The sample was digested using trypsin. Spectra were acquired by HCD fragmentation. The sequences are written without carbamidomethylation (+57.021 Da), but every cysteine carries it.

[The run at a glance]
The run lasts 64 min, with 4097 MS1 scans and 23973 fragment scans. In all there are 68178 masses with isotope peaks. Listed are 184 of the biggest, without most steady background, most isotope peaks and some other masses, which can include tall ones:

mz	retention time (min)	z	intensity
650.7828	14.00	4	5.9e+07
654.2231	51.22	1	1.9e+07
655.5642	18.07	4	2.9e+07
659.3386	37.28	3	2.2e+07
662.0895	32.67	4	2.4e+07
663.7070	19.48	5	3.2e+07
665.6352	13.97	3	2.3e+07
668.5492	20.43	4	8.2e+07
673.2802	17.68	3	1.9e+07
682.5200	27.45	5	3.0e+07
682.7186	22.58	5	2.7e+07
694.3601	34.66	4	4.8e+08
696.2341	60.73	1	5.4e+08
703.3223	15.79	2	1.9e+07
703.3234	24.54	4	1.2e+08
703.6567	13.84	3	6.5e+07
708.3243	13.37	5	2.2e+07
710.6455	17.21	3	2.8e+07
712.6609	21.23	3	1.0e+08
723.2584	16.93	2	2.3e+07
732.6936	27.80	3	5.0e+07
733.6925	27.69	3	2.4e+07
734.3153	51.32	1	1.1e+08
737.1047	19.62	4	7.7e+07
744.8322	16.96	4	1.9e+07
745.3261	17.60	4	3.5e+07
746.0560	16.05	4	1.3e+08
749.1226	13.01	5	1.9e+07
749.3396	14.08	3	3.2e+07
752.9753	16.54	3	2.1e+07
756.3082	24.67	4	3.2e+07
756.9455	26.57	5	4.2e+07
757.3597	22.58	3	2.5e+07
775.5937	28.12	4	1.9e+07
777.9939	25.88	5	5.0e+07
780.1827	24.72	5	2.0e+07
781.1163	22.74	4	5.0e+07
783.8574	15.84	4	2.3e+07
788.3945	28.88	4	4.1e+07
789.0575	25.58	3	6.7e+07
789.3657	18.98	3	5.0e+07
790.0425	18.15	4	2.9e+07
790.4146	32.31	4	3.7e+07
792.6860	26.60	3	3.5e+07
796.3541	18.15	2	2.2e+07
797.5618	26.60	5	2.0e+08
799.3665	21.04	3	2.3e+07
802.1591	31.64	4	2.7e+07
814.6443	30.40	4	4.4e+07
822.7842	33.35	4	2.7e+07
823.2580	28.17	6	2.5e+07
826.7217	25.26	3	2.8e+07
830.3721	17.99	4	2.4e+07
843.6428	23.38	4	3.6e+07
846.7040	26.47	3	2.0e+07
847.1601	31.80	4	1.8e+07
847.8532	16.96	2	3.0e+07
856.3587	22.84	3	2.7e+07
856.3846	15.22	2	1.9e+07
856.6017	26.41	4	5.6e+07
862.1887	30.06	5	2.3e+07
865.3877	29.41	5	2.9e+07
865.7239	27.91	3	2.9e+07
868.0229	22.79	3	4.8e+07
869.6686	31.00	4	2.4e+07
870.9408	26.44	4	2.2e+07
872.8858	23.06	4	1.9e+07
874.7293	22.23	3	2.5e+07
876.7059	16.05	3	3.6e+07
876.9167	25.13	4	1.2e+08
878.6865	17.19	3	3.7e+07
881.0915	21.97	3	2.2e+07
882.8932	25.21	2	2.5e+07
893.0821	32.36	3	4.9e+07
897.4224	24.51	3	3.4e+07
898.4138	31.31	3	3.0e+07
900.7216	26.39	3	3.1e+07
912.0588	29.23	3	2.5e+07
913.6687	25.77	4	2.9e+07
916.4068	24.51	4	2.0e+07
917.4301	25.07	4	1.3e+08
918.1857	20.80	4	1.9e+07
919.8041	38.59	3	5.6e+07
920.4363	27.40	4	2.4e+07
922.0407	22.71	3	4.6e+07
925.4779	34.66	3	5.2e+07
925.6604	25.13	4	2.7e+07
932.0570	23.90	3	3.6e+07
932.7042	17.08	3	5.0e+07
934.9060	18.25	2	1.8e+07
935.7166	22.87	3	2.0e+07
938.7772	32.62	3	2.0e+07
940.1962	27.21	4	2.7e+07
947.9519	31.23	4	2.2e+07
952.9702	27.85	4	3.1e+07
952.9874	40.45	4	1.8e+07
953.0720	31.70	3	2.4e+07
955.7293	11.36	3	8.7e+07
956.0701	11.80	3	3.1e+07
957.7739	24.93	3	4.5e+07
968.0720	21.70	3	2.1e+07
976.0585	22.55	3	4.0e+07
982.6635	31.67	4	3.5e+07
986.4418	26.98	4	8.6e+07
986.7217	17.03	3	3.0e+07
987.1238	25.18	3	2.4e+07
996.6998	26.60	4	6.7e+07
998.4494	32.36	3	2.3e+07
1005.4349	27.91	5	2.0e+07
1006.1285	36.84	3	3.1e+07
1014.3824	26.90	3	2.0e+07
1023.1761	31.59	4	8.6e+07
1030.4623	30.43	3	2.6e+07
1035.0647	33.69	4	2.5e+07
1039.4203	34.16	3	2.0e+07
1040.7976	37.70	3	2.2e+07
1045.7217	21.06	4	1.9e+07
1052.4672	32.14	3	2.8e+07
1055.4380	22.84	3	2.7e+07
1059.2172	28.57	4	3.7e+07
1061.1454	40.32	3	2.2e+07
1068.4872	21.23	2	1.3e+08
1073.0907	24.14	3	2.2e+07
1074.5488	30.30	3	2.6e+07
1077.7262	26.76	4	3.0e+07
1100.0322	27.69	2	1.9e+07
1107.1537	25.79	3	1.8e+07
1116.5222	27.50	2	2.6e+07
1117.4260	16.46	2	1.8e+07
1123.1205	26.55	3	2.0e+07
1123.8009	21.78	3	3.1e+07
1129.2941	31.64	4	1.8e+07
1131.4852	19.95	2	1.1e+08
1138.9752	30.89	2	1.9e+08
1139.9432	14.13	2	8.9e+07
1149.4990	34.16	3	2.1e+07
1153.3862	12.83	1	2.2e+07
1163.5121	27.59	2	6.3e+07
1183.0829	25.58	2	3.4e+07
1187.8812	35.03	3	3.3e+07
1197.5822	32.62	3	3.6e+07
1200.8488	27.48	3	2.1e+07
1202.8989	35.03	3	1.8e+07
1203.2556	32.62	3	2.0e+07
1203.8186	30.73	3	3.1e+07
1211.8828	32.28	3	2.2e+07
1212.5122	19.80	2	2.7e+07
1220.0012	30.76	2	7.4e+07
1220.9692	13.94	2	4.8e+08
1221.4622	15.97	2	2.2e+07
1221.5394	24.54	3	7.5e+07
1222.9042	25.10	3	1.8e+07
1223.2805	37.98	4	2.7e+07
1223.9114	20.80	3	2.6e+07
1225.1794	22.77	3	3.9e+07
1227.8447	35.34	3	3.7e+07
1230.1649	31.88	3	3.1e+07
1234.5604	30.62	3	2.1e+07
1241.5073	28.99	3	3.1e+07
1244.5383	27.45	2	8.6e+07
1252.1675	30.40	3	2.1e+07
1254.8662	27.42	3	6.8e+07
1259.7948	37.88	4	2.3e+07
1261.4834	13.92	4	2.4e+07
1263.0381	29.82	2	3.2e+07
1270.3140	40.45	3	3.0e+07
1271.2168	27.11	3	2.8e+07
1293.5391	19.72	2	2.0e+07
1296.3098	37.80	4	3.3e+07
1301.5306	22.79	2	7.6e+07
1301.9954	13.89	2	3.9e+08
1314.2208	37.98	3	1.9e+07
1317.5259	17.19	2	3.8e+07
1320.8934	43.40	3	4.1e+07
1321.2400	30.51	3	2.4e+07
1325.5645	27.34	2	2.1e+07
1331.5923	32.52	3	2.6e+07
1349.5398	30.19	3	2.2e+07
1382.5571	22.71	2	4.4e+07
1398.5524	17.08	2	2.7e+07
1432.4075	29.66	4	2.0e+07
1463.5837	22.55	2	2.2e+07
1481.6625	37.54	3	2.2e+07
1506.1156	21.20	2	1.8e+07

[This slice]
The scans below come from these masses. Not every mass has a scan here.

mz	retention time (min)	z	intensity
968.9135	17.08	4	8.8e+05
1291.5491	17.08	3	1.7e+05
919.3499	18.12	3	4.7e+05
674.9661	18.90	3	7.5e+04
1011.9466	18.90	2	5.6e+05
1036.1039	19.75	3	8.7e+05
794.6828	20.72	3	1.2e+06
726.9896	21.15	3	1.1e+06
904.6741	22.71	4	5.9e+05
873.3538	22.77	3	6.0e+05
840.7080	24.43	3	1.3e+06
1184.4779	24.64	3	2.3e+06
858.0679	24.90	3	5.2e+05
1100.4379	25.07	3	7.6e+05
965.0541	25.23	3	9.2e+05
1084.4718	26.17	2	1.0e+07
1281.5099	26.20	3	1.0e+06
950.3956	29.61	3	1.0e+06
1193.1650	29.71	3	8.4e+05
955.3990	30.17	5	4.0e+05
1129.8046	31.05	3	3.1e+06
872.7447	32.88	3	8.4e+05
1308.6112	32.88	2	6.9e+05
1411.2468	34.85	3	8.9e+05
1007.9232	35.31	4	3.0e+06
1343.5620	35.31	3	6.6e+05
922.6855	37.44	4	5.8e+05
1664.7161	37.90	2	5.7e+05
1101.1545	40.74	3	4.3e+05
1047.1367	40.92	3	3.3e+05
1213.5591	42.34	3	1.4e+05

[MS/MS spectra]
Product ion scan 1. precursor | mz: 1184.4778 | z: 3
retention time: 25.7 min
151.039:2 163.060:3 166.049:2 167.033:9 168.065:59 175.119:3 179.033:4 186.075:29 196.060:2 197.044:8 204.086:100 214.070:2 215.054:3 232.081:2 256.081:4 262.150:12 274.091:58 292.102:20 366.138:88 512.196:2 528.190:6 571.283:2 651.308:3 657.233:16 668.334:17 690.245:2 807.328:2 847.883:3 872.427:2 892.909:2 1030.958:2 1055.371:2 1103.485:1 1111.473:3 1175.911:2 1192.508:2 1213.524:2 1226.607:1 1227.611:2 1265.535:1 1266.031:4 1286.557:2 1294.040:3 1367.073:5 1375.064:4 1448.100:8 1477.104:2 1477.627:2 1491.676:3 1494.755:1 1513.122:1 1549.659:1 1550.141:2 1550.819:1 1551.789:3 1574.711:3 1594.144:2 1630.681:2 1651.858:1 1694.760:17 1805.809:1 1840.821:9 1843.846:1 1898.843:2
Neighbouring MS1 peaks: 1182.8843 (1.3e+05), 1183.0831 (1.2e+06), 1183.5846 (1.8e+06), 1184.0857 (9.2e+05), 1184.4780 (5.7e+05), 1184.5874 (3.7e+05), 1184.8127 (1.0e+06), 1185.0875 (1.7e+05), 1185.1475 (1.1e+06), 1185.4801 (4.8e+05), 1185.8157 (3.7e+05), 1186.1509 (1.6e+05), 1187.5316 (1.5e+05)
Explained peaks:
- ox HexNAc-2H2O, 168.065
- y1, 175.119
- ox HexNAc-H2O, 186.075
- ox HexNAc, 204.086
- y2, 262.150
- ox NeuAc-H2O, 274.091
- ox NeuAc, 292.102
- ox HexHexNAc, 366.138
- ox HexHexNAcFuc, 512.196
- ox Hex2HexNAc, 528.190
- y5, 571.283
- y6-NH3, 651.308
- ox HexHexNAcNeuAc, 657.233
- y6, 668.334
- b7-NH3, 807.328
- Y1++, 847.883
- y8, 872.427
- Y4++, 1111.473
- Y5++, 1192.508
- b11-NH3, 1213.524
- Y0, 1491.676
- Y1, 1694.760
- Y1+Fuc, 1840.821
Suggested sequence: FEN[Glycan:HexNAc4Hex5Fuc1NeuAc1]QTGFPPPDSR
Est. probability: 0.90
Other possibilities: none found

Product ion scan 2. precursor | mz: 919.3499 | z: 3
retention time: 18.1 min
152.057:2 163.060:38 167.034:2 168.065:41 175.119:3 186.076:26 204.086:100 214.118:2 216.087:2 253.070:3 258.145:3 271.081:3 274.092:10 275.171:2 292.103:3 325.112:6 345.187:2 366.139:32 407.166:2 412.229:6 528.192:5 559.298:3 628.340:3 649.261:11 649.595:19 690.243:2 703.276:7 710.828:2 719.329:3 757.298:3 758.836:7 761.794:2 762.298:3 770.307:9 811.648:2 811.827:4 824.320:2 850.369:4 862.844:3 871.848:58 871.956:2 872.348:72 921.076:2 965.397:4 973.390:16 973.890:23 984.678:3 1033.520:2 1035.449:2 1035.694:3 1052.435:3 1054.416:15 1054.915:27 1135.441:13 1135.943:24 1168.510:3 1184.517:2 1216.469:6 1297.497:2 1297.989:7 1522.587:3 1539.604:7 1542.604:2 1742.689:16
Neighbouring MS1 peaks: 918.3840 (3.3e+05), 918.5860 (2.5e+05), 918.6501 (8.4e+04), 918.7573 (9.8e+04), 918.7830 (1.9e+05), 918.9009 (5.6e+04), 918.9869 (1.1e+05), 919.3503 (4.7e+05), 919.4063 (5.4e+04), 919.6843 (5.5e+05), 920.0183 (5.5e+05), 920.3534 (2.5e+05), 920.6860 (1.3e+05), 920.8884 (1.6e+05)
Explained peaks:
- ox HexNAc-2H2O, 168.065
- ox HexNAc-H2O, 186.076
- ox HexNAc, 204.086
- b2, 214.118
- y2-NH3, 258.145
- y2, 275.171
- ox HexHexNAc, 366.139
- y3, 412.229
- ox Hex2HexNAc, 528.192
- y4, 559.298
- Y2+++, 649.261
- Y2+++ isotope, 649.595
- Y3+++, 703.276
- y5, 719.329
- Y4+++, 757.298
- Y0++, 770.307
- y6, 850.369
- Y1++, 871.848
- Y1++ isotope, 872.348
- y7, 965.397
- Y2++, 973.390
- Y2++ isotope, 973.890
- y8, 1052.435
- Y3++, 1054.416
- Y3++ isotope, 1054.915
- Y4++, 1135.441
- Y4++ isotope, 1135.943
- Y5++, 1216.469
- Y0, 1539.604
- Y1, 1742.689
Suggested sequence: VNNCSDMCFHQK, glycosylated (about 1216 Da of glycan, composition uncertain)
Est. probability: 0.90
Other possibilities: none found

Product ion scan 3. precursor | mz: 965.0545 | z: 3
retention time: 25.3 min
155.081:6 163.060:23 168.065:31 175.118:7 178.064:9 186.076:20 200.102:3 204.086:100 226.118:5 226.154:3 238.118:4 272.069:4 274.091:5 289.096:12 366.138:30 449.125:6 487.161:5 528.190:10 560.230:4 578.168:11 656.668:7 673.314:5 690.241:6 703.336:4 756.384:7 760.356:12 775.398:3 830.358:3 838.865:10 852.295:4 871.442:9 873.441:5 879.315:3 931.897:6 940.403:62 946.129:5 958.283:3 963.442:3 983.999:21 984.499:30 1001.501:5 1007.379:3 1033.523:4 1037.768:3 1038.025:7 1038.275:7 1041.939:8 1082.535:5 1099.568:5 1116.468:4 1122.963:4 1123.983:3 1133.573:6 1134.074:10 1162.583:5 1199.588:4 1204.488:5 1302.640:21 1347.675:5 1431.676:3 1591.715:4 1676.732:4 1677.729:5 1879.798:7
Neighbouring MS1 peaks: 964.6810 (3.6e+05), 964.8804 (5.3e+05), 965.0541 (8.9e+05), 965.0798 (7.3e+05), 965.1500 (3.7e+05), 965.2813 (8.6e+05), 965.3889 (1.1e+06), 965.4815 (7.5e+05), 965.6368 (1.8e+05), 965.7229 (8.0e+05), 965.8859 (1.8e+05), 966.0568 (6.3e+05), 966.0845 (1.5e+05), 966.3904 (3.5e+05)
Explained peaks:
- internal-PG, 155.081
- ox HexNAc-2H2O, 168.065
- y1, 175.118
- ox HexNAc-H2O, 186.076
- ox HexNAc, 204.086
- b2-NH3, 272.069
- b2, 289.096
- ox HexHexNAc, 366.138
- b3, 449.125
- ox Hex2HexNAc, 528.190
- b4, 578.168
- Y0++, 838.865
- b7, 879.315
- Y1++, 940.403
- b8, 1007.379
- Y2++, 1041.939
- y10-NH3, 1082.535
- y10, 1099.568
- Y3++, 1122.963
- Y0, 1676.732
- Y0 isotope, 1677.729
- Y1, 1879.798
Suggested sequence: CQCEPGFQLGPNN[Glycan:HexNAc2Hex5]R
Est. probability: 0.90
Other possibilities: none found

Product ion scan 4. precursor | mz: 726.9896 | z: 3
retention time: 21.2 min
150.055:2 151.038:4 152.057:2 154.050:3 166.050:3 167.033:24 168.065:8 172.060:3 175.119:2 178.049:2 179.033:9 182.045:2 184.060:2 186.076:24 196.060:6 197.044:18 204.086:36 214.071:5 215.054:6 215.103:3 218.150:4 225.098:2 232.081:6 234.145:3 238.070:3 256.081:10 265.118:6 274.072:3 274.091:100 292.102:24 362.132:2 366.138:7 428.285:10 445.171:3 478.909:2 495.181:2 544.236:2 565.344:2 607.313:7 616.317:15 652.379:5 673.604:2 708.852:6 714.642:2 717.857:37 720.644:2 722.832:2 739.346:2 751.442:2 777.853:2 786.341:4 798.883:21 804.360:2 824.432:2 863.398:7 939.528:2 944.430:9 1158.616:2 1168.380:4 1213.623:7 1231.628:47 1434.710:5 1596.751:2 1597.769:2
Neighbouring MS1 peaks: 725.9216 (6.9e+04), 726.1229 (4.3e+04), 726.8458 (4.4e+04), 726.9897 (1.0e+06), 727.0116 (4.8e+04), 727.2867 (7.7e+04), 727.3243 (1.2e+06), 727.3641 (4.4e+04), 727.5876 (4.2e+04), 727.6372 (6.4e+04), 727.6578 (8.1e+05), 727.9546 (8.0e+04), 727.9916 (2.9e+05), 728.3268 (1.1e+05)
Explained peaks:
- ox HexNAc-2H2O, 168.065
- ox HexNAc-H2O, 186.076
- ox HexNAc, 204.086
- y2, 218.150
- internal-SH, 225.098
- a2, 265.118
- ox NeuAc-H2O, 274.091
- ox NeuAc, 292.102
- b3-H2O, 362.132
- ox HexHexNAc, 366.138
- y4, 428.285
- Y1+++, 478.909
- y5, 565.344
- Y0++, 616.317
- y6, 652.379
- Y1++, 717.857
- y7, 751.442
- b7-H2O, 786.341
- b7, 804.360
- y9, 939.528
- Y0, 1231.628
- Y1, 1434.710
Suggested sequence: EYSTVSHPIAK plus O-linked sugar of composition HexNAc1Hex1NeuAc2 (+947.323 Da), site not determined
Est. probability: 0.90
Other possibilities: none found

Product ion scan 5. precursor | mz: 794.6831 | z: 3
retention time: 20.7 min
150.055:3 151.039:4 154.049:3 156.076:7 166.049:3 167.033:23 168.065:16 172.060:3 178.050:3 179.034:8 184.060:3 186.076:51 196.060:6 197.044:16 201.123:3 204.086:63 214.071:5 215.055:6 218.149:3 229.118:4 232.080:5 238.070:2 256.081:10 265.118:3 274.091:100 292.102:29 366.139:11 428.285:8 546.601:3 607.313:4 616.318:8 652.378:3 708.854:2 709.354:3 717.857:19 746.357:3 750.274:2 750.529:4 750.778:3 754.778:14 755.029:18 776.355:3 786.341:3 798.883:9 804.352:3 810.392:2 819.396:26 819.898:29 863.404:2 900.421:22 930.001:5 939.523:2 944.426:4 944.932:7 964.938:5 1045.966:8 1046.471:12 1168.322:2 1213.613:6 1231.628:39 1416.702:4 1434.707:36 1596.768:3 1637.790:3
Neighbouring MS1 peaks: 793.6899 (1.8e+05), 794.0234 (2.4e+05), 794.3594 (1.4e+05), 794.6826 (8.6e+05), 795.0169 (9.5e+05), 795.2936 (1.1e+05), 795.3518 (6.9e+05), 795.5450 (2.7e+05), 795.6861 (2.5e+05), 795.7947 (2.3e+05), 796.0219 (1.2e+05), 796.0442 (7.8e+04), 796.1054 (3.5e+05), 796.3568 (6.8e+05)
Explained peaks:
- ox HexNAc-2H2O, 168.065
- ox HexNAc-H2O, 186.076
- y2-NH3, 201.123
- ox HexNAc, 204.086
- y2, 218.149
- a2, 265.118
- ox NeuAc-H2O, 274.091
- ox NeuAc, 292.102
- ox HexHexNAc, 366.139
- y4, 428.285
- Y0++, 616.318
- y6, 652.378
- Y1++, 717.857
- a7, 776.355
- b7-H2O, 786.341
- b7, 804.352
- y9, 939.523
- Y0, 1231.628
- Y1, 1434.707
Suggested sequence: EYSTVSHPIAK, carrying O-linked sugar of composition HexNAc2Hex1NeuAc2 (+1150.402 Da) at an undetermined site
Est. probability: 0.90
Other possibilities: none found

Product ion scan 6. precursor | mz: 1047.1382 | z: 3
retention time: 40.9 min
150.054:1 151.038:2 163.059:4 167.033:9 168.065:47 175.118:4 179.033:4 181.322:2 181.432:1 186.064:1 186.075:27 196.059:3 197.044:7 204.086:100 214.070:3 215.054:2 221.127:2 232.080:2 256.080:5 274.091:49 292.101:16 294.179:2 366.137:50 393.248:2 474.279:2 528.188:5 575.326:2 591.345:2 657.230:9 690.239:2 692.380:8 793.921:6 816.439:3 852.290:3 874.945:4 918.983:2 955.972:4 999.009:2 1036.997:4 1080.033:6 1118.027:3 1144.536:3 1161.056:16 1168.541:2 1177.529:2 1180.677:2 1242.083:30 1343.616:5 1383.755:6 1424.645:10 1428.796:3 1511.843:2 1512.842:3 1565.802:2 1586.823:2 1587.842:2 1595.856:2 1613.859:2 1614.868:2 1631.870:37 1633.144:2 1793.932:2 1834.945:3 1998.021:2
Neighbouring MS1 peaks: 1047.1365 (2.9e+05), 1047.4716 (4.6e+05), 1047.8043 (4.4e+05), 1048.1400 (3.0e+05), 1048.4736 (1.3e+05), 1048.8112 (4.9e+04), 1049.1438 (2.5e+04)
Explained peaks:
- ox HexNAc-2H2O, 168.065
- y1, 175.118
- ox HexNAc-H2O, 186.075
- ox HexNAc, 204.086
- a2, 221.127
- ox NeuAc-H2O, 274.091
- ox NeuAc, 292.101
- internal-PPV, 294.179
- ox HexHexNAc, 366.137
- internal-PPVV, 393.248
- y3, 474.279
- ox Hex2HexNAc, 528.188
- y4, 575.326
- ox HexHexNAcNeuAc, 657.230
- Y1++, 816.439
- Y3++, 999.009
- Y4++, 1080.033
- Y5++, 1161.056
- y10, 1180.677
- Y0, 1428.796
- Y1, 1631.870
- Y2, 1834.945
Suggested sequence: FTPPVVN[Glycan:HexNAc3Hex5NeuAc1]VTWLR
Est. probability: 0.90
Other possibilities: none found

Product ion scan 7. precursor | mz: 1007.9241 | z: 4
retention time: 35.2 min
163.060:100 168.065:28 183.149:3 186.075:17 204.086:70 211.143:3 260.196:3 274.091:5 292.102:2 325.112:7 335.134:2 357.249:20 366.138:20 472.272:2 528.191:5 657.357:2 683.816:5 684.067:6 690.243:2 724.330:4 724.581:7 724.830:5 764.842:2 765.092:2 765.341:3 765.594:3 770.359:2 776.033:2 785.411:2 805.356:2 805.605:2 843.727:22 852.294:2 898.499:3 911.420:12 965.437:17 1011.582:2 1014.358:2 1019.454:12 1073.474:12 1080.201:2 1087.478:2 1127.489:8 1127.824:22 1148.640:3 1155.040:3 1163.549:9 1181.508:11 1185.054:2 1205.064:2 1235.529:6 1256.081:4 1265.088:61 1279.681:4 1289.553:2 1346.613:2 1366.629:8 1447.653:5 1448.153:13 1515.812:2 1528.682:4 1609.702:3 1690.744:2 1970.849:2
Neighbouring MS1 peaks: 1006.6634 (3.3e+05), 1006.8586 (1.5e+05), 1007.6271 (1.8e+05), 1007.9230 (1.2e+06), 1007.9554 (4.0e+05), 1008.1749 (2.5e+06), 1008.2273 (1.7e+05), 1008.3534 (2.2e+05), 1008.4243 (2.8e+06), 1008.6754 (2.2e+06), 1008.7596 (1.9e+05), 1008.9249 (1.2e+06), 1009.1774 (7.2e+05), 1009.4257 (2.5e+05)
Explained peaks:
- ox HexNAc-2H2O, 168.065
- internal-PL-CO, 183.149
- ox HexNAc-H2O, 186.075
- ox HexNAc, 204.086
- internal-PL, 211.143
- y2, 260.196
- b3, 335.134
- y3, 357.249
- ox HexHexNAc, 366.138
- y4, 472.272
- ox Hex2HexNAc, 528.191
- y6, 657.357
- Y2++++, 683.816
- Y2++++ isotope, 684.067
- Y3++++, 724.330
- Y3++++ isotope, 724.581
- Y3++++ 2nd isotope, 724.830
- Y4++++, 764.842
- Y4++++ isotope, 765.092
- Y4++++ 2nd isotope, 765.341
- Y4++++ 3rd isotope, 765.594
- Y0+++, 776.033
- y7, 785.411
- Y5++++, 805.356
- Y5++++ isotope, 805.605
- Y1+++, 843.727
- y8, 898.499
- Y2+++, 911.420
- Y3+++, 965.437
- y9, 1011.582
- Y4+++, 1019.454
- Y5+++, 1073.474
- y10, 1148.640
- Y0++, 1163.549
- Y1++, 1265.088
- y11, 1279.681
- Y2++, 1366.629
- Y3++, 1447.653
- Y3++ isotope, 1448.153
- y13, 1515.812
- Y4++, 1528.682
- Y5++, 1609.702
Suggested sequence: YGNMTEDHVMHLLQNADPLK carrying about 1703 Da of N-glycan of unsettled composition
Est. probability: 0.90
Other possibilities: none found

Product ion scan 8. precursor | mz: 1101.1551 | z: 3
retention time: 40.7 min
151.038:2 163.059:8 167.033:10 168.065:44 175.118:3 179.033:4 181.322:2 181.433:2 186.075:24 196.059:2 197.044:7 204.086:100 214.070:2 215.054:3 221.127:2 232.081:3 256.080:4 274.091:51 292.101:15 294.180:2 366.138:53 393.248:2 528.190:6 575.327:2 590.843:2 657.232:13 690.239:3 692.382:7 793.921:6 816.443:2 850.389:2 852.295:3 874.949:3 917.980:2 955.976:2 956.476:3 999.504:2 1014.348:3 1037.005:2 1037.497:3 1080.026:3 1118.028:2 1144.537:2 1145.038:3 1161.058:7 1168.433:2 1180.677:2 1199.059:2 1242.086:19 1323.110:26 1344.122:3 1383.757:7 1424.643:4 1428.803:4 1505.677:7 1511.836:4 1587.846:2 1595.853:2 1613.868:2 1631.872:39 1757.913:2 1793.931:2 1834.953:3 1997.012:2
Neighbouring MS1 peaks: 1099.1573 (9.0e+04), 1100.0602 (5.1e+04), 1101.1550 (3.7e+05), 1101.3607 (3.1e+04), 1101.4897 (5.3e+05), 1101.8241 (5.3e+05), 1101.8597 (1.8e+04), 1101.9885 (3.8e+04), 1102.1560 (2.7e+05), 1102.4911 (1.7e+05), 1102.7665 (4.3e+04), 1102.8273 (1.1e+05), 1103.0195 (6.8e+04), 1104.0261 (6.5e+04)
Explained peaks:
- ox HexNAc-2H2O, 168.065
- y1, 175.118
- ox HexNAc-H2O, 186.075
- ox HexNAc, 204.086
- a2, 221.127
- ox NeuAc-H2O, 274.091
- ox NeuAc, 292.101
- internal-PPV, 294.180
- ox HexHexNAc, 366.138
- internal-PPVV, 393.248
- ox Hex2HexNAc, 528.190
- y4, 575.327
- y10++, 590.843
- ox HexHexNAcNeuAc, 657.232
- Y1++, 816.443
- Y2++, 917.980
- Y4++, 1080.026
- Y5++, 1161.058
- y10, 1180.677
- Y0, 1428.803
- Y1, 1631.872
- Y2, 1834.953
- Y3, 1997.012
Suggested sequence: FTPPVVN[Glycan:HexNAc3Hex6NeuAc1]VTWLR
Est. probability: 0.90
Other possibilities: none found

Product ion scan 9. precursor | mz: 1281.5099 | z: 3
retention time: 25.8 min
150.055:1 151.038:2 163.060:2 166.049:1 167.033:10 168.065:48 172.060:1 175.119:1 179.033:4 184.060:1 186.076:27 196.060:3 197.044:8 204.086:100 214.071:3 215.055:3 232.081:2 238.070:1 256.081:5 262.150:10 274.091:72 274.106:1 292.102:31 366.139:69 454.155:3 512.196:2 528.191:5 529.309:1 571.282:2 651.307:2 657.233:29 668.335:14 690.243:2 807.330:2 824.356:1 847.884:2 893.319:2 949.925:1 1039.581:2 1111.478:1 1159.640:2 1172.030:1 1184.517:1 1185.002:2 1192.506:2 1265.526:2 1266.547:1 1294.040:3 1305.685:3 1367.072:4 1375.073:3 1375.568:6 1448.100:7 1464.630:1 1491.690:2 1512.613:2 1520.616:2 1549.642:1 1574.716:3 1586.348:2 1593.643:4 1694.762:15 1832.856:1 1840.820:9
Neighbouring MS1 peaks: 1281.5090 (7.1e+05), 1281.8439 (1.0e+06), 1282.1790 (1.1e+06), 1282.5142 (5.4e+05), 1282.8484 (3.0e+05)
Explained peaks:
- ox HexNAc-2H2O, 168.065
- y1, 175.119
- ox HexNAc-H2O, 186.076
- ox HexNAc, 204.086
- y2, 262.150
- ox NeuAc-H2O, 274.091
- ox NeuAc, 292.102
- ox HexHexNAc, 366.139
- ox HexHexNAcFuc, 512.196
- ox Hex2HexNAc, 528.191
- y5, 571.282
- y6-NH3, 651.307
- ox HexHexNAcNeuAc, 657.233
- y6, 668.335
- b7-NH3, 807.330
- b7, 824.356
- Y1++, 847.884
- Y4++, 1111.478
- Y5++, 1192.506
- Y0, 1491.690
- Y1, 1694.762
- Y1+Fuc, 1840.820
Suggested sequence: FEN[Glycan:HexNAc4Hex5Fuc1NeuAc2]QTGFPPPDSR
Est. probability: 0.90
Other possibilities: none found

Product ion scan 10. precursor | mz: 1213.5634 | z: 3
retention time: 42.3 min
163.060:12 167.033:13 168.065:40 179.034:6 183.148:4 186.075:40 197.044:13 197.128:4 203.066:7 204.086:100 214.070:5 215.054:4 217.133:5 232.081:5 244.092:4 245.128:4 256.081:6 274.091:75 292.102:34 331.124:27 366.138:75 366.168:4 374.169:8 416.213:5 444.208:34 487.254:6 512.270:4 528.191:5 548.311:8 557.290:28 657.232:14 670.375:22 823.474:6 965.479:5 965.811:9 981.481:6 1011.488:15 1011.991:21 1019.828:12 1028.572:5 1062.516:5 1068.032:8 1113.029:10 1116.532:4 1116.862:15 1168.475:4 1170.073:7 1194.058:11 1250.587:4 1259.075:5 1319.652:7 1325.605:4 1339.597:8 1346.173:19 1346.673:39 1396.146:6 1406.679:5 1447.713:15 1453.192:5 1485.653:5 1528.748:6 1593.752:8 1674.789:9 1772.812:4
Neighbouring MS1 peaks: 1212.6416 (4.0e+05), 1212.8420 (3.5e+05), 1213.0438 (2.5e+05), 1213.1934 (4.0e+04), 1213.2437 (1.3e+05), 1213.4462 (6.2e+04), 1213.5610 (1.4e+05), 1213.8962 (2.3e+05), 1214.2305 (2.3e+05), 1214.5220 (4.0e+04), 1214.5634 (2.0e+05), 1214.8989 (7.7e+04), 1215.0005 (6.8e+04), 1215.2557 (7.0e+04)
Explained peaks: none made
Suggested sequence: no confident match

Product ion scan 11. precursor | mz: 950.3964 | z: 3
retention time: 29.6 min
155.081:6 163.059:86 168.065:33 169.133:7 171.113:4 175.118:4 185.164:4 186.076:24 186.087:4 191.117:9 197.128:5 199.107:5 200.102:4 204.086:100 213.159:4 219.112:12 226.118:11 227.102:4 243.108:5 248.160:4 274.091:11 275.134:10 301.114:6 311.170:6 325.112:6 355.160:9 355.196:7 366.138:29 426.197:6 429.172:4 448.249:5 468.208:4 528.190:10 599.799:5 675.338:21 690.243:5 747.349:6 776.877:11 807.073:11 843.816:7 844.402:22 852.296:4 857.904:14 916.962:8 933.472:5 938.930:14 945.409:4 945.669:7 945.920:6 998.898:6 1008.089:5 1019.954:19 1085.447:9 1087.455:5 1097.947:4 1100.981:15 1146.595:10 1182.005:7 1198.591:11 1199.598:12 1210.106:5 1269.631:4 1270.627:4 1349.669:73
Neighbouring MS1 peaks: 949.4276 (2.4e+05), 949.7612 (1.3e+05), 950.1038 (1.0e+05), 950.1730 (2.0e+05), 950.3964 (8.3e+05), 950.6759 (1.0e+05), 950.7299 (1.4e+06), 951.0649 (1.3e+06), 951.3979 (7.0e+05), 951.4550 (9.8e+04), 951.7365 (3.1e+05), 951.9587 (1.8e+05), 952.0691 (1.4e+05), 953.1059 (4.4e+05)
Explained peaks: none made
Suggested sequence: not identified

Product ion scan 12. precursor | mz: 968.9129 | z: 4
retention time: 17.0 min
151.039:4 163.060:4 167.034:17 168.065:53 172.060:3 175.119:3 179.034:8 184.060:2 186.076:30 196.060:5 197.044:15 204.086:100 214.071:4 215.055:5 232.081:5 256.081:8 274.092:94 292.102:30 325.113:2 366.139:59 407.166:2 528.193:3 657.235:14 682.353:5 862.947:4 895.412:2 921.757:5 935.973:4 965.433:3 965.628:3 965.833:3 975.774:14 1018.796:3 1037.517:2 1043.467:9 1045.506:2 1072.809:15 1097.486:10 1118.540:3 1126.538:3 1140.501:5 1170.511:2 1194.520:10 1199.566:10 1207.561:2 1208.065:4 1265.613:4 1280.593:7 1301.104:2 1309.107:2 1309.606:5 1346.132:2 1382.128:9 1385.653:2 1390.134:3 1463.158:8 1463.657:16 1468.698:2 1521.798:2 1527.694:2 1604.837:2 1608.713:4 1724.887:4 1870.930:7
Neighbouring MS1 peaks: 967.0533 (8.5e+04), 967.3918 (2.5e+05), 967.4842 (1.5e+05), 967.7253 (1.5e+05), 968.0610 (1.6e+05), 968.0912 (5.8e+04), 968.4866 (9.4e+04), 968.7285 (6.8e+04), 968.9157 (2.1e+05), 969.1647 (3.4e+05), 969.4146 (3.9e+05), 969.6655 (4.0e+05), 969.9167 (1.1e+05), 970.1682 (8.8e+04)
Explained peaks:
- ox HexNAc-2H2O, 168.065
- y1, 175.119
- ox HexNAc-H2O, 186.076
- ox HexNAc, 204.086
- ox NeuAc-H2O, 274.092
- ox NeuAc, 292.102
- ox HexHexNAc, 366.139
- ox Hex2HexNAc, 528.193
- ox HexHexNAcNeuAc, 657.235
- y6, 682.353
- Y1++, 862.947
- Y1+Fuc++, 935.973
- Y2+Fuc++, 1037.517
- Y3++, 1045.506
- Y4++, 1126.538
- Y5++, 1207.561
- Y5++ isotope, 1208.065
- y12, 1265.613
- Y0, 1521.798
- Y1, 1724.887
- Y1+Fuc, 1870.930
Suggested sequence: KKPN[Glycan:HexNAc4Hex5Fuc1NeuAc2]ATAEPTPPDR
Est. probability: 0.90
Other possibilities: none found

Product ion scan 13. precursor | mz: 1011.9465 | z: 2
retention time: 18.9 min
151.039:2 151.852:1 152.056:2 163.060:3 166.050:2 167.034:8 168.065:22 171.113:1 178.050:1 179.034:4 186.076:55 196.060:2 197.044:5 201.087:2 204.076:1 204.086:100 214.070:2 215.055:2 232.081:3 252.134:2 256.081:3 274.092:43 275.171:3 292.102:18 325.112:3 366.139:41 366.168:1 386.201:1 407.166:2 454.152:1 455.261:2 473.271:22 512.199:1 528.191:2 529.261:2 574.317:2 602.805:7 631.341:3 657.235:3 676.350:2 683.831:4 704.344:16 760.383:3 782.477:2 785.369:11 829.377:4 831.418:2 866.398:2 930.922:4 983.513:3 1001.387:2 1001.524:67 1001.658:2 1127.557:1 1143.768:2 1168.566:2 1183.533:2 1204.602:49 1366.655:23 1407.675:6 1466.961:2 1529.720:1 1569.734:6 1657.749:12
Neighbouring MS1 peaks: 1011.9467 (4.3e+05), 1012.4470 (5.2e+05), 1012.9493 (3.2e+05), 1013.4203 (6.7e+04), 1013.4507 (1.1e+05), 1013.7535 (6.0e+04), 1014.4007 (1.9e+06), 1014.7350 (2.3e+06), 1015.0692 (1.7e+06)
Explained peaks:
- ox HexNAc-2H2O, 168.065
- b2, 171.113
- ox HexNAc-H2O, 186.076
- internal-AE, 201.087
- ox HexNAc, 204.086
- ox NeuAc-H2O, 274.092
- y3, 275.171
- ox NeuAc, 292.102
- ox HexHexNAc, 366.139
- y5-H2O, 455.261
- y5, 473.271
- ox Hex2HexNAc, 528.191
- b6, 529.261
- y6, 574.317
- Y1++, 602.805
- y7, 631.341
- ox HexHexNAcNeuAc, 657.235
- y8, 760.383
- y9, 831.418
- Y0, 1001.524
- Y1, 1204.602
Suggested sequence: GLAEGTPTAGK and O-linked sugar of composition HexNAc2Hex2NeuAc1 (+1021.360 Da), position not fixed by the fragments
Est. probability: 0.90
Other possibilities: none found

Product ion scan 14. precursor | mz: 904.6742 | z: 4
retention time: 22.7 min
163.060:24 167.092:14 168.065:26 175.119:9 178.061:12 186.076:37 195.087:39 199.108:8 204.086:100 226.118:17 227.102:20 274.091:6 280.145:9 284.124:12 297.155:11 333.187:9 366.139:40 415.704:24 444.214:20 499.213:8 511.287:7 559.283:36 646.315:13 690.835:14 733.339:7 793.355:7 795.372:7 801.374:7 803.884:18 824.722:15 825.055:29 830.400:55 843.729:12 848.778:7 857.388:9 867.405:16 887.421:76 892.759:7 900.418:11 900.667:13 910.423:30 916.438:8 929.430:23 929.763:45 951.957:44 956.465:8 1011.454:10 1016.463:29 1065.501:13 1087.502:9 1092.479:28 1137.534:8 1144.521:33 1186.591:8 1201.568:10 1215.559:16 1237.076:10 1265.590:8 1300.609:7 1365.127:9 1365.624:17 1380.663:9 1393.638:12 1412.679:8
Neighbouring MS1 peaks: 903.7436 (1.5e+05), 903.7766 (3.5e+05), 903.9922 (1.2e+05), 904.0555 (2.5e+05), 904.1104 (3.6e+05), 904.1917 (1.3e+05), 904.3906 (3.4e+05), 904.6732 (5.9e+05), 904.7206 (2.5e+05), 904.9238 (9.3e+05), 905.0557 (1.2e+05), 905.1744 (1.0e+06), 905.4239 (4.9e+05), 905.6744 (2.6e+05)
Explained peaks:
- a2, 167.092
- y1, 175.119
- b2, 195.087
- internal-PE-CO, 199.108
- internal-PQ, 226.118
- internal-PE, 227.102
- y5++, 280.145
- internal-PEG, 284.124
- internal-PAQ, 297.155
- y3, 333.187
- y8++, 415.704
- y9++, 444.214
- internal-PEGSQ, 499.213
- y5, 559.283
- y6, 646.315
- b13++, 690.835
- b15-NH3++, 795.372
- b15++, 803.884
- b24+++, 824.722
- b24+++ isotope, 825.055
- y8, 830.400
- b25+++, 843.729
- y18++, 857.388
- b26+++, 867.405
- y9, 887.421
- precursor-NH3++++, 900.418
- precursor-NH3++++ isotope, 900.667
- b27+++, 910.423
- b17++, 916.438
- b28+++, 929.430
- b28+++ isotope, 929.763
- b18++, 951.957
- y10, 1016.463
- y11, 1087.502
- b11-NH3, 1137.534
- y12, 1144.521
- y13, 1215.559
- b26++, 1300.609
- b27++, 1365.127
- b27++ isotope, 1365.624
- b13, 1380.663
- b28++, 1393.638
Suggested sequence: GHPAQRPEPSPPEPEPQAPEGSQAGAEGPSSPEASR
Est. probability: 0.90
Other possibilities: none found

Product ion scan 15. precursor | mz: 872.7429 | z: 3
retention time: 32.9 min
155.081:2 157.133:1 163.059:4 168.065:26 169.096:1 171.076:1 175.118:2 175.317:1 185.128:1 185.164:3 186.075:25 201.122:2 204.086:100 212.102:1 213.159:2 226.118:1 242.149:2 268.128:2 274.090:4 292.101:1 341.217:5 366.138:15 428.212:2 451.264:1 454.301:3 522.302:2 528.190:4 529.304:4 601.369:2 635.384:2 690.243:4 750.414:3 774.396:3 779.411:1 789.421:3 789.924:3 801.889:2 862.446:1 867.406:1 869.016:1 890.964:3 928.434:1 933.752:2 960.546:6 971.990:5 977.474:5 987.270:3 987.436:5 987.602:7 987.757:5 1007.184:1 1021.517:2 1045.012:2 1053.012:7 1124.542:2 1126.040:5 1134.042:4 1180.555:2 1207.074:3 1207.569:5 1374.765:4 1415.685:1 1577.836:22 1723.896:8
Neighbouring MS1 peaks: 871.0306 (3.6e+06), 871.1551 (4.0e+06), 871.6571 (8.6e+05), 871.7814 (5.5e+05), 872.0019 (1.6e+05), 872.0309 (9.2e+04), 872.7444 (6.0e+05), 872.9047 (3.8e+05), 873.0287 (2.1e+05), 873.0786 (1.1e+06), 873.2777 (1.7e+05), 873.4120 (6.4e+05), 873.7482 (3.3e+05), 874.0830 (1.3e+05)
Explained peaks:
- ox HexNAc-2H2O, 168.065
- a2, 185.164
- ox HexNAc-H2O, 186.075
- internal-SL, 201.122
- ox HexNAc, 204.086
- internal-PN, 212.102
- b2, 213.159
- internal-QL, 242.149
- b3, 341.217
- ox HexHexNAc, 366.138
- b4, 454.301
- ox Hex2HexNAc, 528.190
- b5, 601.369
- y7, 774.396
- Y1++, 789.421
- Y1++ isotope, 789.924
- Y1+Fuc++, 862.446
- Y2++, 890.964
- Y3++, 971.990
- Y4++, 1053.012
- Y5++, 1134.042
- Y0, 1374.765
- Y1, 1577.836
- Y1+Fuc, 1723.896
Suggested sequence: LVQLFPNDTSLK plus an N-glycan near 1241 Da; its composition is open
Est. probability: 0.90
Other possibilities: none found

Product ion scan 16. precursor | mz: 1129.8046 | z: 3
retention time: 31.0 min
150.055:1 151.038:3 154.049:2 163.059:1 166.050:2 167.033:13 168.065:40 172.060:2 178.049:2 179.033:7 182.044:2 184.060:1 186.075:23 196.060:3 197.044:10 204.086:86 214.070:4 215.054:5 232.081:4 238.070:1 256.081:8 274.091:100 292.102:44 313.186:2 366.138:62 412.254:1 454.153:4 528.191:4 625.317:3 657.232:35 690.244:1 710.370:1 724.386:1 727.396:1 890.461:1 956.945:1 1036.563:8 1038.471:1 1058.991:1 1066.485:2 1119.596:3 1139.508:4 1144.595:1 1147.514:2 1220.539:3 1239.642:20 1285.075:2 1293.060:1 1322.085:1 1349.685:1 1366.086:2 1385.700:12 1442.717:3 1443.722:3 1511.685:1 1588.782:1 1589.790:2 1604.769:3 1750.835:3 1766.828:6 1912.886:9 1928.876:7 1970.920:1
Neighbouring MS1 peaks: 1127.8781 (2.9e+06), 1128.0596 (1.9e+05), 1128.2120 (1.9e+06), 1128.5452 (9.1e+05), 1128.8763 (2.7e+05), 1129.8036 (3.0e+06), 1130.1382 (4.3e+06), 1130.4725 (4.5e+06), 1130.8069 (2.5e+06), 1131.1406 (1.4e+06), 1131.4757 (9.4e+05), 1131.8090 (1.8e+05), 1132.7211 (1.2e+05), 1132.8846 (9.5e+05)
Explained peaks:
- ox HexNAc-2H2O, 168.065
- ox HexNAc-H2O, 186.075
- ox HexNAc, 204.086
- ox NeuAc-H2O, 274.091
- ox NeuAc, 292.102
- b3, 313.186
- ox HexHexNAc, 366.138
- b4, 412.254
- ox Hex2HexNAc, 528.191
- y5, 625.317
- ox HexHexNAcNeuAc, 657.232
- b7-NH3, 710.370
- y6, 724.386
- b7, 727.396
- b8, 890.461
- Y0, 1036.563
- Y1, 1239.642
- Y1+Fuc, 1385.700
- Y2, 1442.717
- Y2 isotope, 1443.722
- Y2+Fuc, 1588.782
- Y2+Fuc isotope, 1589.790
- Y3, 1604.769
- Y4, 1766.828
- Y5, 1928.876
Suggested sequence: VVN[Glycan:HexNAc4Hex5Fuc1NeuAc2]VSDLYK
Est. probability: 0.90
Other possibilities: none found

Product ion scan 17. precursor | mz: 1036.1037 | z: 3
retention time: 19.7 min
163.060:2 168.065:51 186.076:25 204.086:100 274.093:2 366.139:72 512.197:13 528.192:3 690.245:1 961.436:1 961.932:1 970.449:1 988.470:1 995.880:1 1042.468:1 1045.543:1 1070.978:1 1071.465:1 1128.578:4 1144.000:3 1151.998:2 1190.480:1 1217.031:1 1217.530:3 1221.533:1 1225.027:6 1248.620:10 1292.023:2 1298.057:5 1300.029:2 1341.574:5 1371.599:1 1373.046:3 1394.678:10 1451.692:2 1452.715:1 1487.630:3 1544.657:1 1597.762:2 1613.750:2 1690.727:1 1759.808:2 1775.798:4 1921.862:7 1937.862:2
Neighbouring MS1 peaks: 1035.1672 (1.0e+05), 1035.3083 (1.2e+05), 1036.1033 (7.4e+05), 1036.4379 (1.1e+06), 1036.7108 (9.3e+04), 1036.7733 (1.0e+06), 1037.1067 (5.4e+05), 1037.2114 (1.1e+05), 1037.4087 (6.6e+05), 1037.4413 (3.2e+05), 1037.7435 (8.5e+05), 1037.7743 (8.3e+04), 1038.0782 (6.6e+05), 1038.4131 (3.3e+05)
Explained peaks: none made
Suggested sequence: no peptide assigned

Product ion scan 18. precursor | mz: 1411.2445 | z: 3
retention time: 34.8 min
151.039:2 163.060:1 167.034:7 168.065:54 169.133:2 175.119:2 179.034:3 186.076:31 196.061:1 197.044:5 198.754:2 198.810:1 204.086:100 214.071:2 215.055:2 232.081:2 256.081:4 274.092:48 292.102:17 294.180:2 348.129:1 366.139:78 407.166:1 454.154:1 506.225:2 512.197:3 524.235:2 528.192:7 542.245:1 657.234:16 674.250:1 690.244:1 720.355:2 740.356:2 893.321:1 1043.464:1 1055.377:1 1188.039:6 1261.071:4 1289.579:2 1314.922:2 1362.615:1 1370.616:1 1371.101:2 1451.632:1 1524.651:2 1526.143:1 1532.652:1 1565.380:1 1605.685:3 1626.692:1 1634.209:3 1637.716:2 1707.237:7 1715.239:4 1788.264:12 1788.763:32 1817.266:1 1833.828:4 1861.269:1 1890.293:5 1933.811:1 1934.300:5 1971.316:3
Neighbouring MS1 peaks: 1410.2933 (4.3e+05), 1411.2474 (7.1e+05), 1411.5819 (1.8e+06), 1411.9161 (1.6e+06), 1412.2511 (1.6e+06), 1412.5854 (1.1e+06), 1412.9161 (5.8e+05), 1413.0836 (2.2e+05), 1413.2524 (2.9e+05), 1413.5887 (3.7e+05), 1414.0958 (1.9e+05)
Explained peaks: none made
Suggested sequence: unidentified

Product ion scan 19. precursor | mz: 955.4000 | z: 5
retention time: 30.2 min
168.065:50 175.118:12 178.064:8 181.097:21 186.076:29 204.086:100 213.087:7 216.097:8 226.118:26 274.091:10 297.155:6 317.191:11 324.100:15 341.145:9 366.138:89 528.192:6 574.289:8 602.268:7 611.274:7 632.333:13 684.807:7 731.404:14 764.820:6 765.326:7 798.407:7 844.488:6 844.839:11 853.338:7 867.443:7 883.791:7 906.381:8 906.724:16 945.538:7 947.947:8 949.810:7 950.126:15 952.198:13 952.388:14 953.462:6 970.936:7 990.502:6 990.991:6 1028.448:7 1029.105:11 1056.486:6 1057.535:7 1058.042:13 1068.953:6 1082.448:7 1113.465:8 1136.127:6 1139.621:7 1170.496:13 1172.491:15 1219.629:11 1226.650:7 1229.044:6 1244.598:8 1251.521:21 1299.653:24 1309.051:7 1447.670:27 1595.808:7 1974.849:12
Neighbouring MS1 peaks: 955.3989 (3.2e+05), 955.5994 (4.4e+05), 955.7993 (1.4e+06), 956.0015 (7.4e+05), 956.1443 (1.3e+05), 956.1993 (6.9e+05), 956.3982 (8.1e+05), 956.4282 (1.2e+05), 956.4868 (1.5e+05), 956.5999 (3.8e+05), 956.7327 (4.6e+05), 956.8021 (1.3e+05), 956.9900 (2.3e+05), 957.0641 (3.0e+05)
Explained peaks:
- y1, 175.118
- y3, 317.191
- b2, 324.100
- internal-PDQ, 341.145
- b11-H2O++, 602.268
- b11++, 611.274
- y6, 632.333
- b12++, 684.807
- y7, 731.404
- b13++, 764.820
- b13++ isotope, 765.326
- y8, 844.488
- b14++, 844.839
- b7, 853.338
- y9, 945.538
- y17++, 970.936
- y18++, 1028.448
- y26+++, 1029.105
- y27+++, 1082.448
- y11, 1139.621
- y20++, 1172.491
- y12, 1226.650
- y21++, 1229.044
- y22++, 1309.051
Suggested sequence: YCPAHHSPLSAFCCPDQQCICQDCCQEHSGHTIVSLDAAR
Est. probability: 0.90
Other possibilities: none found

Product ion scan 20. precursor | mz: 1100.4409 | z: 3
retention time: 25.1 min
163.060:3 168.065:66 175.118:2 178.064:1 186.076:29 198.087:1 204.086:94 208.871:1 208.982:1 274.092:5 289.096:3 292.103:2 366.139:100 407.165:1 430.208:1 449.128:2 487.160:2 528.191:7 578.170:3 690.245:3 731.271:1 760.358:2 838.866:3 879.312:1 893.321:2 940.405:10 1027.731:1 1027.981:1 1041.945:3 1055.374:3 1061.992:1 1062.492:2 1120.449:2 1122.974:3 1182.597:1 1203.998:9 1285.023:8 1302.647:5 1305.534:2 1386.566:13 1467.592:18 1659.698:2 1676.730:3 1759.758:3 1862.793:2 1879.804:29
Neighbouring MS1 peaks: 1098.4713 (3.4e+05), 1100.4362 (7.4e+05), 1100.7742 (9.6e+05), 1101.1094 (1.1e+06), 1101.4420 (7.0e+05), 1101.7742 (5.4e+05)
Explained peaks:
- ox HexNAc-2H2O, 168.065
- y1, 175.118
- ox HexNAc-H2O, 186.076
- ox HexNAc, 204.086
- b2, 289.096
- ox HexHexNAc, 366.139
- internal-PGFQ, 430.208
- b3, 449.128
- ox Hex2HexNAc, 528.191
- b4, 578.170
- Y0++, 838.866
- b7, 879.312
- Y1++, 940.405
- Y2++, 1041.945
- b9, 1120.449
- Y3++, 1122.974
- Y4++, 1203.998
- Y5++, 1285.023
- Y0, 1676.730
- Y1, 1879.804
Suggested sequence: CQCEPGFQLGPNNR plus an N-glycan near 1623 Da; its composition is open
Est. probability: 0.90
Other possibilities: none found

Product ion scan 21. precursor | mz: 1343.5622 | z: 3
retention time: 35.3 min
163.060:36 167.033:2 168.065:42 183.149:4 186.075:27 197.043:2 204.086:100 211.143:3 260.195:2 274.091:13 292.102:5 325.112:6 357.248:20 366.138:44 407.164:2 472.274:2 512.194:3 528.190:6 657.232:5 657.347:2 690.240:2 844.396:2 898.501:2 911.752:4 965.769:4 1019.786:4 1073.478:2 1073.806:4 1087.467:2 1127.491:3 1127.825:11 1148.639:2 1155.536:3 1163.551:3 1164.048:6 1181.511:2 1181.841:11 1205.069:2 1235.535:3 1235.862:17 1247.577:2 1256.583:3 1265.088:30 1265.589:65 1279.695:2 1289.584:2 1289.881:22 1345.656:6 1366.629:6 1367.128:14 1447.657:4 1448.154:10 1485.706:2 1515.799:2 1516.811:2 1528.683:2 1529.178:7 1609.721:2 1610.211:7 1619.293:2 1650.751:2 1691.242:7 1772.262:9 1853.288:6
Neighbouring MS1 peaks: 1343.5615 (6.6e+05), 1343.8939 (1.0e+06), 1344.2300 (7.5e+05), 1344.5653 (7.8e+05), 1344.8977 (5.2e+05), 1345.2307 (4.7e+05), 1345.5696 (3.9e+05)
Explained peaks:
- ox HexNAc-2H2O, 168.065
- internal-PL-CO, 183.149
- ox HexNAc-H2O, 186.075
- ox HexNAc, 204.086
- internal-PL, 211.143
- y2, 260.195
- y3, 357.248
- ox HexHexNAc, 366.138
- y4, 472.274
- ox Hex2HexNAc, 528.190
- y6, 657.347
- y8, 898.501
- Y5+++, 1073.478
- Y5+++ isotope, 1073.806
- y10, 1148.639
- Y0++, 1163.551
- Y0++ isotope, 1164.048
- Y1++, 1265.088
- Y1++ isotope, 1265.589
- y11, 1279.695
- Y2++, 1366.629
- Y2++ isotope, 1367.128
- Y3++, 1447.657
- Y3++ isotope, 1448.154
- y13, 1515.799
- y13 isotope, 1516.811
- Y4++, 1528.683
- Y4++ isotope, 1529.178
- Y5++, 1609.721
- Y5++ isotope, 1610.211
Suggested sequence: YGNMTEDHVMHLLQNADPLK, glycosylated (about 1703 Da of glycan, composition uncertain)
Est. probability: 0.90
Other possibilities: none found

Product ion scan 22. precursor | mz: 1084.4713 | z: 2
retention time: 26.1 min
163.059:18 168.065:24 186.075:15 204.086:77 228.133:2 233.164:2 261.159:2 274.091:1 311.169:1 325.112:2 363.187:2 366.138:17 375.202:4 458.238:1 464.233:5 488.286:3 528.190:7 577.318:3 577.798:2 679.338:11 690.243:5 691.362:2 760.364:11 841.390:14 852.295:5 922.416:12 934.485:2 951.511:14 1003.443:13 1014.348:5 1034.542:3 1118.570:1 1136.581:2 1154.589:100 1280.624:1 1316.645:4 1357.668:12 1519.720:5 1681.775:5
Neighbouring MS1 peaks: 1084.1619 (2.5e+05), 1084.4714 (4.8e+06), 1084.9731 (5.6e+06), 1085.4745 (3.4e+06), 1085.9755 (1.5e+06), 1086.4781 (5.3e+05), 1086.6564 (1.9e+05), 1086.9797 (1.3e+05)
Explained peaks:
- ox HexNAc-2H2O, 168.065
- ox HexNAc-H2O, 186.075
- ox HexNAc, 204.086
- internal-LN, 228.133
- a2, 233.164
- b2, 261.159
- y3, 363.187
- ox HexHexNAc, 366.138
- b3, 375.202
- y4, 464.233
- b4, 488.286
- ox Hex2HexNAc, 528.190
- y5, 577.318
- Y1++, 577.798
- Y2++, 679.338
- y6, 691.362
- Y3++, 760.364
- Y4++, 841.390
- Y5++, 922.416
- Y0, 951.511
- Y1, 1154.589
- Y2, 1357.668
- Y3, 1519.720
- Y4, 1681.775
Suggested sequence: FLN[Glycan:HexNAc2Hex5]LTSEK
Est. probability: 0.90
Other possibilities: none found

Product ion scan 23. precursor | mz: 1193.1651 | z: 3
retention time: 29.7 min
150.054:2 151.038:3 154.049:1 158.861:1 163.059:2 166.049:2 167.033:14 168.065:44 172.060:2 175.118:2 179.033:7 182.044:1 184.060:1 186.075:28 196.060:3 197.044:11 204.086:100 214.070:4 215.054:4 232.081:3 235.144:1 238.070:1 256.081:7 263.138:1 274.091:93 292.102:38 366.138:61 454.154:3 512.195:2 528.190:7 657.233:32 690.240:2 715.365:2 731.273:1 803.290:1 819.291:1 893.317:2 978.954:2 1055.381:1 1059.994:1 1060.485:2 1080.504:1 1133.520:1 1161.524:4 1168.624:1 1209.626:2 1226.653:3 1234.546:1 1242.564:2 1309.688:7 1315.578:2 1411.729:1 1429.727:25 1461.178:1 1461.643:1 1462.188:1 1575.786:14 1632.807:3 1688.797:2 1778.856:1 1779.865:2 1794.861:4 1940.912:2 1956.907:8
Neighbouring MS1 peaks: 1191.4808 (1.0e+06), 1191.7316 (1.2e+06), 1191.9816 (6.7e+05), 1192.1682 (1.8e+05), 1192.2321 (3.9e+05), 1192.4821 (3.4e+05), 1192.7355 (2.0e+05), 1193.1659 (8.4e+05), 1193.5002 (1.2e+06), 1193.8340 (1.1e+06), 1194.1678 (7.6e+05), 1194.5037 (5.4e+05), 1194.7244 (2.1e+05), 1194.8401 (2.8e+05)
Explained peaks:
- ox HexNAc-2H2O, 168.065
- y1, 175.118
- ox HexNAc-H2O, 186.075
- ox HexNAc, 204.086
- a2, 235.144
- b2, 263.138
- ox NeuAc-H2O, 274.091
- ox NeuAc, 292.102
- ox HexHexNAc, 366.138
- ox HexHexNAcFuc, 512.195
- ox Hex2HexNAc, 528.190
- ox HexHexNAcNeuAc, 657.233
- Y1++, 715.365
- Y4++, 978.954
- Y5++, 1059.994
- Y0, 1226.653
- Y1, 1429.727
- Y1+Fuc, 1575.786
- Y2, 1632.807
- Y2+Fuc, 1778.856
- Y2+Fuc isotope, 1779.865
- Y3, 1794.861
- Y4, 1956.907
Suggested sequence: VYVYALN[Glycan:HexNAc4Hex5Fuc1NeuAc2]QTR
Est. probability: 0.90
Other possibilities: none found

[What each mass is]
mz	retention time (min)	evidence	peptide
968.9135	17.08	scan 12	KKPN[Glycan:HexNAc4Hex5Fuc1NeuAc2]ATAEPTPPDR
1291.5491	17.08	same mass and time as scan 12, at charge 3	KKPN[Glycan:HexNAc4Hex5Fuc1NeuAc2]ATAEPTPPDR
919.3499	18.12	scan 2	VNNCSDMCFHQK carrying about 1216 Da of N-glycan of unsettled composition
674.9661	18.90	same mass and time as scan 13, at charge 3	GLAEGTPTAGK and O-linked sugar of composition HexNAc2Hex2NeuAc1 (+1021.360 Da), position not fixed by the fragments
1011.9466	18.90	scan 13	GLAEGTPTAGK and O-linked sugar of composition HexNAc2Hex2NeuAc1 (+1021.360 Da), position not fixed by the fragments
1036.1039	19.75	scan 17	not assigned
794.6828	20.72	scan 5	EYSTVSHPIAK with O-linked sugar of composition HexNAc2Hex1NeuAc2 (+1150.402 Da) (unlocalised)
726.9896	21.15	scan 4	EYSTVSHPIAK, carrying O-linked sugar of composition HexNAc1Hex1NeuAc2 (+947.323 Da) at an undetermined site
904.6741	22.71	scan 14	GHPAQRPEPSPPEPEPQAPEGSQAGAEGPSSPEASR
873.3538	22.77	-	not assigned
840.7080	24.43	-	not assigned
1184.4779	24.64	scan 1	FEN[Glycan:HexNAc4Hex5Fuc1NeuAc1]QTGFPPPDSR
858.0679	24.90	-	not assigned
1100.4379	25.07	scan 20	CQCEPGFQLGPNNR carrying about 1623 Da of N-glycan of unsettled composition
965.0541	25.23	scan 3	CQCEPGFQLGPNN[Glycan:HexNAc2Hex5]R
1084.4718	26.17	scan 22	FLN[Glycan:HexNAc2Hex5]LTSEK
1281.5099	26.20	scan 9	FEN[Glycan:HexNAc4Hex5Fuc1NeuAc2]QTGFPPPDSR
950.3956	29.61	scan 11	not assigned
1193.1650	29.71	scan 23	VYVYALN[Glycan:HexNAc4Hex5Fuc1NeuAc2]QTR
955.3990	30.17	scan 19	YCPAHHSPLSAFCCPDQQCICQDCCQEHSGHTIVSLDAAR
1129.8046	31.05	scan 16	VVN[Glycan:HexNAc4Hex5Fuc1NeuAc2]VSDLYK
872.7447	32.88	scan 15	LVQLFPNDTSLK with an N-glycan of about 1241 Da, composition not settled
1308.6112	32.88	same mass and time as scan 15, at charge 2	LVQLFPNDTSLK carrying about 1241 Da of N-glycan of unsettled composition
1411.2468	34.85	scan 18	not assigned
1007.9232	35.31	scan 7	YGNMTEDHVMHLLQNADPLK, glycosylated (about 1703 Da of glycan, composition uncertain)
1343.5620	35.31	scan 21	YGNMTEDHVMHLLQNADPLK with an N-glycan of about 1703 Da, composition not settled
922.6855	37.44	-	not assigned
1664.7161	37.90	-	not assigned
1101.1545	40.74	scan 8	FTPPVVN[Glycan:HexNAc3Hex6NeuAc1]VTWLR
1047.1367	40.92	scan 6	FTPPVVN[Glycan:HexNAc3Hex5NeuAc1]VTWLR
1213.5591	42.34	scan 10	not assigned